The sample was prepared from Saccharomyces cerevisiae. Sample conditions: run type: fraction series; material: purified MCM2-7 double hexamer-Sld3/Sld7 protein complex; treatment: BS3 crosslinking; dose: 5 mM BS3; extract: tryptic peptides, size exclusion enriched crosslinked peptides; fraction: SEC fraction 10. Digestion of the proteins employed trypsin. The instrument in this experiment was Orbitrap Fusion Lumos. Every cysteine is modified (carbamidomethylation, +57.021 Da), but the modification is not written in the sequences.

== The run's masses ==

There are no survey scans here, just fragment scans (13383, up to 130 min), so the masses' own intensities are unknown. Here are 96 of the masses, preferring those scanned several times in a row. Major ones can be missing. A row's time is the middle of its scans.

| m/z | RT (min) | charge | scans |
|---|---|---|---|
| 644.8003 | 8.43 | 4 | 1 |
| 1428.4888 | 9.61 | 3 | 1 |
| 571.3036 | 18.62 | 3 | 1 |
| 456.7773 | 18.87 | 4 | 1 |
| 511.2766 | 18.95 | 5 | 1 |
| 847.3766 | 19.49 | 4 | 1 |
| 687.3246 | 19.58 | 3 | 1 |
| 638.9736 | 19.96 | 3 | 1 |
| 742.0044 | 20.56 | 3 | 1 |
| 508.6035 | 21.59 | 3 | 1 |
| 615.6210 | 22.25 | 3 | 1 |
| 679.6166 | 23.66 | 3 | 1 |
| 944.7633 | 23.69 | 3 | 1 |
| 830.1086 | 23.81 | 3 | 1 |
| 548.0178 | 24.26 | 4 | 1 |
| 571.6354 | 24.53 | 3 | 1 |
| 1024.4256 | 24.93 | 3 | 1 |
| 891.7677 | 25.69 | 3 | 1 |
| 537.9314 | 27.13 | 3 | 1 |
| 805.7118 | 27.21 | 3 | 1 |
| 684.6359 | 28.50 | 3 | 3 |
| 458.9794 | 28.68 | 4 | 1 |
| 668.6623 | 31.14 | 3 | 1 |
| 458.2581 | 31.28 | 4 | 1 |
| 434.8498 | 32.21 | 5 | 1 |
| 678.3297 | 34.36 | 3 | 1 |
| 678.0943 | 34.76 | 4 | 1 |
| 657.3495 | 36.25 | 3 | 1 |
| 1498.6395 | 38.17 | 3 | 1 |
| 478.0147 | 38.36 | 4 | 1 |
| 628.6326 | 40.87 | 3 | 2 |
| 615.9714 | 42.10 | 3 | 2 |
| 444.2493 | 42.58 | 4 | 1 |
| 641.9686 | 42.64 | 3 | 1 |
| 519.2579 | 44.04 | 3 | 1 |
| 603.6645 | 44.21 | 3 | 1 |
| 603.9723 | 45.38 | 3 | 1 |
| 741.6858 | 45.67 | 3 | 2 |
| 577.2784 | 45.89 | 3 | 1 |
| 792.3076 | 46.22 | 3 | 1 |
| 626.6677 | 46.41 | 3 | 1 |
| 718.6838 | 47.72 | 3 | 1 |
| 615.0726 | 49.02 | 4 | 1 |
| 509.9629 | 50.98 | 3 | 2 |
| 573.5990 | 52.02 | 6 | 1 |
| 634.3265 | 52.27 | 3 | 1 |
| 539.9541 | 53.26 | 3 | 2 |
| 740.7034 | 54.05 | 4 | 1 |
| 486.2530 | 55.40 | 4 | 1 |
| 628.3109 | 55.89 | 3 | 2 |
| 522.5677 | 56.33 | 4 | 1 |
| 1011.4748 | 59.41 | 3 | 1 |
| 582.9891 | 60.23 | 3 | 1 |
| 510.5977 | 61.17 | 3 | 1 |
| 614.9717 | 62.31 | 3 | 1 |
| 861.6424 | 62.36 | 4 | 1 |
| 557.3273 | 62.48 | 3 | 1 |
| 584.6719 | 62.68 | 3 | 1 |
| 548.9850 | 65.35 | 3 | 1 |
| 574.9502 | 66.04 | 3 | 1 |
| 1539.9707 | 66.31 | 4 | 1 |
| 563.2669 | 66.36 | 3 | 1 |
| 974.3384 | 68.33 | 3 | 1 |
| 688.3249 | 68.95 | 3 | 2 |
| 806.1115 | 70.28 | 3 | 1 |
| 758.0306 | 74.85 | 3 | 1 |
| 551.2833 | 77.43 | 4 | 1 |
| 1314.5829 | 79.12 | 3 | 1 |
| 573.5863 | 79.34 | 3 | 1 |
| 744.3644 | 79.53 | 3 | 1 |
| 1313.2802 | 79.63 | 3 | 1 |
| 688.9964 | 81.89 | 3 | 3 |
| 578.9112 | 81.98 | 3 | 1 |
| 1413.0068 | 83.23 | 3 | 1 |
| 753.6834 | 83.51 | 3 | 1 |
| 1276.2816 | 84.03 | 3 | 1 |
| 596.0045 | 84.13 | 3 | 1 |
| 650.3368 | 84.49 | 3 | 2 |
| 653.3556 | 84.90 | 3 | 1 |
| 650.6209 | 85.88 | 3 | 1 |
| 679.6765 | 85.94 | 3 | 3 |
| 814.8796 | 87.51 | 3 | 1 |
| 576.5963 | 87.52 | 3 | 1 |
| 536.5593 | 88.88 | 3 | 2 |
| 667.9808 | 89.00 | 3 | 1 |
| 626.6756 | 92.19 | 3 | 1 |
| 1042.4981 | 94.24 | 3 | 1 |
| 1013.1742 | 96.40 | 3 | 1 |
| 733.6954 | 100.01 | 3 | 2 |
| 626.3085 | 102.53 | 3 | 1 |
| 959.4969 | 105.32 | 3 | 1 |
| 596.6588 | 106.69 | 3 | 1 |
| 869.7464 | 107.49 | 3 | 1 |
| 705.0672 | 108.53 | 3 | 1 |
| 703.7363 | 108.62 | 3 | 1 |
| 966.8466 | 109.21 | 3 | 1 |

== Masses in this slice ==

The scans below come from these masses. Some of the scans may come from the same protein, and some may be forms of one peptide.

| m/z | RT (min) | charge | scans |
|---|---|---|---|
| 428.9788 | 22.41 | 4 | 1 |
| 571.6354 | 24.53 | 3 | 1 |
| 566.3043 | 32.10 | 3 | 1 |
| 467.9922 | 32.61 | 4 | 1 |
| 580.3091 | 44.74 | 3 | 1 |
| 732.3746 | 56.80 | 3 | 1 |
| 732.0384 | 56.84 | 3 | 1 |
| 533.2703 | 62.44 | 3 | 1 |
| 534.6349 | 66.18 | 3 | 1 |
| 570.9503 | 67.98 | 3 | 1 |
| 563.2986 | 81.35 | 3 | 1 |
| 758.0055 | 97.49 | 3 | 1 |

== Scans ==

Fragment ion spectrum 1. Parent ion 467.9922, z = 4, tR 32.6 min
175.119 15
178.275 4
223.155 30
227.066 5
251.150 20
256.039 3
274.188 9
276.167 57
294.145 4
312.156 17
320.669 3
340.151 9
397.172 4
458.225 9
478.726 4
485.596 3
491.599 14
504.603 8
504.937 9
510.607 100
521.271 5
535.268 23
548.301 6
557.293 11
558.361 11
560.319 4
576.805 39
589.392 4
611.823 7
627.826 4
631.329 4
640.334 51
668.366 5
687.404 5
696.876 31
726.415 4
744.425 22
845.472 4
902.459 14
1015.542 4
Potential peptides: unidentified

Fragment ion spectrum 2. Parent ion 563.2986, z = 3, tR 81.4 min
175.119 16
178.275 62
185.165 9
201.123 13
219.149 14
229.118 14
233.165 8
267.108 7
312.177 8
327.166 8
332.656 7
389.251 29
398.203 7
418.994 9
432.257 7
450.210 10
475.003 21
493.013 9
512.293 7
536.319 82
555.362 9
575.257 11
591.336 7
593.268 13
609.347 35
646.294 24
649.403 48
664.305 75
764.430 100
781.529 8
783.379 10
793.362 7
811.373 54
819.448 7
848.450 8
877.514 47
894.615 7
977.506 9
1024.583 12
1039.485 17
Potential peptides:
  EHPTQAFLDLFTIR [99%]
Labelled peaks: 175.119 (y1) | 201.123 (internal-LD-CO) | 229.118 (internal-LD) | 267.108 (b2) | 327.166 (internal-PTQ) | 332.656 (b6++) | 389.251 (y3) | 398.203 (internal-PTQA) | 536.319 (y4) | 575.257 (b5-H2O) | 593.268 (b5) | 646.294 (b6-H2O) | 649.403 (y5) | 664.305 (b6) | 764.430 (y6) | 783.379 (a7) | 793.362 (b7-H2O) | 811.373 (b7) | 877.514 (y7) | 1024.583 (y8) | 1039.485 (b9)

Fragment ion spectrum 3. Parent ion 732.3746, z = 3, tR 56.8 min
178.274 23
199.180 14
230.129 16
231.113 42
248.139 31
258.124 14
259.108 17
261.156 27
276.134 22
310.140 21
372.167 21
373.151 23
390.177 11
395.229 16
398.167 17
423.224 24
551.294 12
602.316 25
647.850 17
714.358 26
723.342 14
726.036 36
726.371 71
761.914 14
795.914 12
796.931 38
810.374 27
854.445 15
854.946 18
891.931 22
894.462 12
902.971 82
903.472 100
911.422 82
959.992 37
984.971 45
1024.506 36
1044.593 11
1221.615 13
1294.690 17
Potential peptides:
  QFNPDANILNRPLNYYNK as its M+1 isotope [90%]
Labelled peaks: 248.139 (a2) | 258.124 (b2-H2O) | 259.108 (b2-NH3) | 261.156 (y2) | 276.134 (b2) | 372.167 (b3-H2O) | 373.151 (b3-NH3) | 390.177 (b3) | 398.167 (internal-NPDA) | 602.316 (y15+++) | 647.850 (y10++) | 726.036 (parent-H2O+++) | 726.371 (parent-NH3+++) | 796.931 (y13++) | 854.445 (y14++) | 854.946 (y14++ iso1) | 894.462 (y15-NH3++) | 902.971 (y15++) | 903.472 (y15++ iso1) | 959.992 (y16++) | 1024.506 (b17++) | 1294.690 (y10)

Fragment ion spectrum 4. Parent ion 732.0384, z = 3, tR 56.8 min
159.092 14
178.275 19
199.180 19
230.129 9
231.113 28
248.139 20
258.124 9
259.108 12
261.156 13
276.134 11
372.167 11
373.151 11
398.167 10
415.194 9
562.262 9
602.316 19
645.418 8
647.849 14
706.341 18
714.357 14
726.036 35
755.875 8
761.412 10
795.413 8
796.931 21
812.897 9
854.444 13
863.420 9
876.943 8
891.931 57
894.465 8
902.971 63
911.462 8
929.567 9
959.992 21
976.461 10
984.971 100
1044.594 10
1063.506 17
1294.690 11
Potential peptides:
  QFNPDANILNRPLNYYNK [90%]
Labelled peaks: 248.139 (a2) | 258.124 (b2-H2O) | 259.108 (b2-NH3) | 261.156 (y2) | 276.134 (b2) | 372.167 (b3-H2O) | 373.151 (b3-NH3) | 398.167 (internal-NPDA) | 602.316 (y15+++) | 647.849 (y10++) | 726.036 (parent-H2O+++) | 761.412 (y12++) | 795.413 (b14-H2O++) | 796.931 (y13++) | 854.444 (y14++) | 876.943 (b15-H2O++) | 894.465 (y15-NH3++) | 902.971 (y15++) | 911.462 (y7) | 959.992 (y16++) | 1294.690 (y10)

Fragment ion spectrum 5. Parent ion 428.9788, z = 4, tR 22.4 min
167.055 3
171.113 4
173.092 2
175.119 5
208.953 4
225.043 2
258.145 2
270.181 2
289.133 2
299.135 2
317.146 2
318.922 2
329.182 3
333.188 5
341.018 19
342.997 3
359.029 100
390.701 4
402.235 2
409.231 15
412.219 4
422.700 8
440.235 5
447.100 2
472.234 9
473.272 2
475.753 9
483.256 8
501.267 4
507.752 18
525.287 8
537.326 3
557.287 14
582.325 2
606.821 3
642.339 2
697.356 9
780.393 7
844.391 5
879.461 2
Potential peptides:
  TASGIAVVAVM(ox)CKPHR [99%]
Labelled peaks: 173.092 (b2) | 175.119 (y1) | 258.145 (internal-SGI) | 270.181 (internal-AVV) | 299.135 (b4-H2O) | 317.146 (b4) | 329.182 (internal-ASGI) | 390.701 (y6-CH4SO++) | 409.231 (y3) | 412.219 (b5-H2O) | 422.700 (y6++) | 440.235 (y7-CH4SO++) | 472.234 (y7++) | 473.272 (a6) | 475.753 (y8-CH4SO++) | 483.256 (b6-H2O) | 501.267 (b6) | 507.752 (y8++) | 525.287 (y9-CH4SO++) | 537.326 (y4) | 557.287 (y9++) | 582.325 (b7-H2O) | 606.821 (y10++) | 642.339 (y11++) | 697.356 (y5) | 780.393 (y6-CH4SO) | 844.391 (y6) | 879.461 (y7-CH4SO)

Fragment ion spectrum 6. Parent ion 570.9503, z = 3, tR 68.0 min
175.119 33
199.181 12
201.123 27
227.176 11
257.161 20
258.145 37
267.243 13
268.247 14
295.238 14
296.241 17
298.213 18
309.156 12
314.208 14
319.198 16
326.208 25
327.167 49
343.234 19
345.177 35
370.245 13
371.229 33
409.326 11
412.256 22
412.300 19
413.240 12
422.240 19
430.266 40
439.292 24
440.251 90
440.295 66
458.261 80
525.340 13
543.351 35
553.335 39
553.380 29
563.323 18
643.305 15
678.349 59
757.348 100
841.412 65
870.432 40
Potential peptides:
  DIREENIYDMLATK [90%]
Labelled peaks: 201.123 (a2) | 319.198 (y3) | 563.323 (y5) | 643.305 (b5) | 678.349 (y6) | 757.348 (b6) | 841.412 (y7) | 870.432 (b7)

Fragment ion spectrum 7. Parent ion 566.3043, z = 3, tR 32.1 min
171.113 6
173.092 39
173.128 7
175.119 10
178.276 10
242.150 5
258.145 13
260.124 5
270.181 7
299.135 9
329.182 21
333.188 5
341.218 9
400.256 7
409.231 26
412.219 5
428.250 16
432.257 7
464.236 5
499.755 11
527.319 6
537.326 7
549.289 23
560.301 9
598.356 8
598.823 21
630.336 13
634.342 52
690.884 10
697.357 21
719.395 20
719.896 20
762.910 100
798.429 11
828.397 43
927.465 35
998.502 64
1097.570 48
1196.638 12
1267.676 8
Against scan 5, this peptide measures about 16.00 Da lighter. Recurring here: that scan's b2, y1, y3, y4 and y5. Moved by the same mass, divided by the ion's charge: that scan's y6 to 828.397, y7++ to 464.236, y8++ to 499.755, y9++ to 549.289, y10++ to 598.823.
Potential peptides:
  TASGIAVVAVMCKPHR [99%]
Labelled peaks: 171.113 (internal-GI) | 173.092 (b2) | 175.119 (y1) | 242.150 (internal-GIA) | 258.145 (internal-SGI) | 260.124 (b3) | 270.181 (internal-AVV) | 299.135 (b4-H2O) | 329.182 (internal-ASGI) | 341.218 (internal-GIAV) | 409.231 (y3) | 412.219 (b5-H2O) | 464.236 (y7++) | 499.755 (y8++) | 537.326 (y4) | 549.289 (y9++) | 560.301 (parent-H2O+++) | 598.823 (y10++) | 634.342 (y11++) | 690.884 (y12++) | 697.357 (y5) | 719.395 (y13++) | 719.896 (y13++ iso1) | 762.910 (y14++) | 798.429 (y15++) | 828.397 (y6) | 927.465 (y7) | 998.502 (y8) | 1097.570 (y9) | 1196.638 (y10) | 1267.676 (y11)

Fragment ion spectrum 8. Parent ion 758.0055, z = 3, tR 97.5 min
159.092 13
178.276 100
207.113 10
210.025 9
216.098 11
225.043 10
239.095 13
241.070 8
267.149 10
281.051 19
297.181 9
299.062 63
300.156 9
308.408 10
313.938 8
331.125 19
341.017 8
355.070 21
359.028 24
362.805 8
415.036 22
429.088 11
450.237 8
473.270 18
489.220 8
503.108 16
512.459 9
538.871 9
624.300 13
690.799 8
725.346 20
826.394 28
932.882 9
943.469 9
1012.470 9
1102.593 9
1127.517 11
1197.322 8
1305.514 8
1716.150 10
Potential peptides:
  SQDIMYNFFNWTTYENAK [90%]
Labelled peaks: 159.092 (imm W) | 216.098 (b2) | 331.125 (b3) | 624.300 (y5) | 725.346 (y6) | 826.394 (y7) | 1012.470 (y8)

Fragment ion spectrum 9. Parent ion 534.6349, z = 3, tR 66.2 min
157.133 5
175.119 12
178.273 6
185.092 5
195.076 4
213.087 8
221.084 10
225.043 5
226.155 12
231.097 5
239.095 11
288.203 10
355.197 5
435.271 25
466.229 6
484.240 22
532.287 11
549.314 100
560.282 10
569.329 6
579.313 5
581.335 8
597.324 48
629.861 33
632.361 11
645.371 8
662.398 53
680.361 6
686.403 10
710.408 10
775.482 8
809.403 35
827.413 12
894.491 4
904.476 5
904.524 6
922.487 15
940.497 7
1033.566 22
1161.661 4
Potential peptides:
  ETLPKEEILNFIR [99%]
Labelled peaks: 175.119 (y1) | 213.087 (b2-H2O) | 226.155 (internal-PK) | 231.097 (b2) | 288.203 (y2) | 355.197 (internal-PKE) | 435.271 (y3) | 484.240 (internal-PKEE) | 532.287 (y4-NH3) | 549.314 (y4) | 569.329 (b5) | 581.335 (y9++) | 597.324 (internal-PKEEI) | 629.861 (y10++) | 645.371 (y5-NH3) | 662.398 (y5) | 680.361 (b6-H2O) | 686.403 (y11++) | 710.408 (internal-PKEEIL) | 775.482 (y6) | 809.403 (b7-H2O) | 827.413 (b7) | 904.524 (y7) | 922.487 (b8-H2O) | 940.497 (b8) | 1033.566 (y8) | 1161.661 (y9)

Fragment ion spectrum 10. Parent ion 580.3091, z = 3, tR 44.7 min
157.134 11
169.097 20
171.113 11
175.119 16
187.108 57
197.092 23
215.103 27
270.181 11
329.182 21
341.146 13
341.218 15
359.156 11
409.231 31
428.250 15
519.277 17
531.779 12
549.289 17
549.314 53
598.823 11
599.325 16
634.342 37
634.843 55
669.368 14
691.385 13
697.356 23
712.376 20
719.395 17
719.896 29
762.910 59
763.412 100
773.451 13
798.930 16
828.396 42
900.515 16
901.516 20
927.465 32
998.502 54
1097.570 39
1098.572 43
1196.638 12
Compared with scan 7, this peptide measures about 42.01 Da heavier. The peaks in common include scan 7's y8, y9, y9++, y10, y10++, y11++, y13++ and y14++. Shifted by that mass: scan 7's b2 to 215.103.
Potential peptides:
  (ac)-TASGIAVVAVMCKPHR [80%]
  something unlisted [20%]
Labelled peaks: 171.113 (internal-GI) | 175.119 (y1) | 187.108 (a2) | 197.092 (b2-H2O) | 215.103 (b2) | 270.181 (internal-AVV) | 329.182 (internal-ASGI) | 341.146 (b4-H2O) | 341.218 (internal-GIAV) | 359.156 (b4) | 409.231 (y3) | 549.289 (y9++) | 598.823 (y10++) | 599.325 (y10++ iso1) | 634.342 (y11++) | 634.843 (y11++ iso1) | 697.356 (y5) | 719.395 (y13++) | 719.896 (y13++ iso1) | 762.910 (y14++) | 763.412 (y14++ iso1) | 828.396 (y6) | 927.465 (y7) | 998.502 (y8) | 1097.570 (y9) | 1098.572 (y9 iso1) | 1196.638 (y10)

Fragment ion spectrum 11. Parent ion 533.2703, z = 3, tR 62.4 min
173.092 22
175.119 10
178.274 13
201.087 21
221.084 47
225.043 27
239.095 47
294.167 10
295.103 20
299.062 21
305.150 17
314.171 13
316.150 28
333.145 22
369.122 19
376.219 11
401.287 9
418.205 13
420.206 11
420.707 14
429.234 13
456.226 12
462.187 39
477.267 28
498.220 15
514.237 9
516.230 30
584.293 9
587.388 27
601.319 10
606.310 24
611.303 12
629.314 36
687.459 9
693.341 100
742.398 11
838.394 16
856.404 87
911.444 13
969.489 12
Potential peptides:
  AEISDLLYSETTQK [99%]
Labelled peaks: 173.092 (a2) | 201.087 (b2) | 314.171 (b3) | 316.150 (internal-ISD) | 376.219 (y3) | 429.234 (internal-ISDL) | 477.267 (y4) | 498.220 (b5-H2O) | 516.230 (b5) | 601.319 (a6) | 606.310 (y5) | 611.303 (b6-H2O) | 629.314 (b6) | 693.341 (y6) | 742.398 (b7) | 838.394 (y7-H2O) | 856.404 (y7) | 969.489 (y8)

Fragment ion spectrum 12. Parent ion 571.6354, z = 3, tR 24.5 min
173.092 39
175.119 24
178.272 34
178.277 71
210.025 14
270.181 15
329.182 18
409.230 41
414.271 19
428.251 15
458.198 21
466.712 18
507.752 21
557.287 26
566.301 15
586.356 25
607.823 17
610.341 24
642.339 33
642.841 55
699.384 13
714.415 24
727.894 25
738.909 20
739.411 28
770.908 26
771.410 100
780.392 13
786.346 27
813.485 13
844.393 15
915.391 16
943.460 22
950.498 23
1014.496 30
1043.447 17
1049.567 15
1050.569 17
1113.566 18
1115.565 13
The same neutral mass as scan 5, in a different charge state, but 2 min later. Shared peaks include scan 5's b2, y1, y3, y6, y8++, y9++ and y11++.
Potential peptides:
  TASGIAVVAVM(ox)CKPHR [99%]
Labelled peaks: 173.092 (b2) | 175.119 (y1) | 270.181 (internal-AVV) | 329.182 (internal-ASGI) | 409.230 (y3) | 507.752 (y8++) | 557.287 (y9++) | 610.341 (y11-CH4SO++) | 642.339 (y11++) | 738.909 (y14-CH4SO++) | 739.411 (y14-CH4SO++ iso1) | 770.908 (y14++) | 780.392 (y6-CH4SO) | 844.393 (y6) | 943.460 (y7) | 950.498 (y8-CH4SO) | 1014.496 (y8) | 1049.567 (y9-CH4SO) | 1050.569 (y9-CH4SO iso1) | 1113.566 (y9)

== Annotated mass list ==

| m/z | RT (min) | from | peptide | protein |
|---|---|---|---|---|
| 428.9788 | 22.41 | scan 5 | TASGIAVVAVM(ox)CKPHR | - |
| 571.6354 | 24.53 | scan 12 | TASGIAVVAVM(ox)CKPHR | - |
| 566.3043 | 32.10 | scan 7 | TASGIAVVAVMCKPHR | - |
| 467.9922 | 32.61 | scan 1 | unknown | - |
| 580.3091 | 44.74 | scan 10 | (ac)-TASGIAVVAVMCKPHR (uncertain) | - |
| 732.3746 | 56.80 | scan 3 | QFNPDANILNRPLNYYNK as its M+1 isotope | ORC1 |
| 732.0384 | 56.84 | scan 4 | QFNPDANILNRPLNYYNK | ORC1 |
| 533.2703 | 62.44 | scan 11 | AEISDLLYSETTQK | ORC3 |
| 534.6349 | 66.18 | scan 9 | ETLPKEEILNFIR | ORC3 |
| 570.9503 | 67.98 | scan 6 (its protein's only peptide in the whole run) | DIREENIYDMLATK | CCT8 (rests on one peptide) |
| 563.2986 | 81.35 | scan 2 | EHPTQAFLDLFTIR | URA2 |
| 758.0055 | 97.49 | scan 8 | SQDIMYNFFNWTTYENAK | ORC1 |

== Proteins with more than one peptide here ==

- Scans 3, 4 and 8: 2 peptides of Origin recognition complex subunit 1 (ORC1, P54784). These scans cover residues 104-121 and 575-592 of its 914 residues.
- Scans 9 and 11: 2 peptides of Origin recognition complex subunit 3 (ORC3, P54790). These scans cover residues 85-98 and 546-558 of its 616 residues.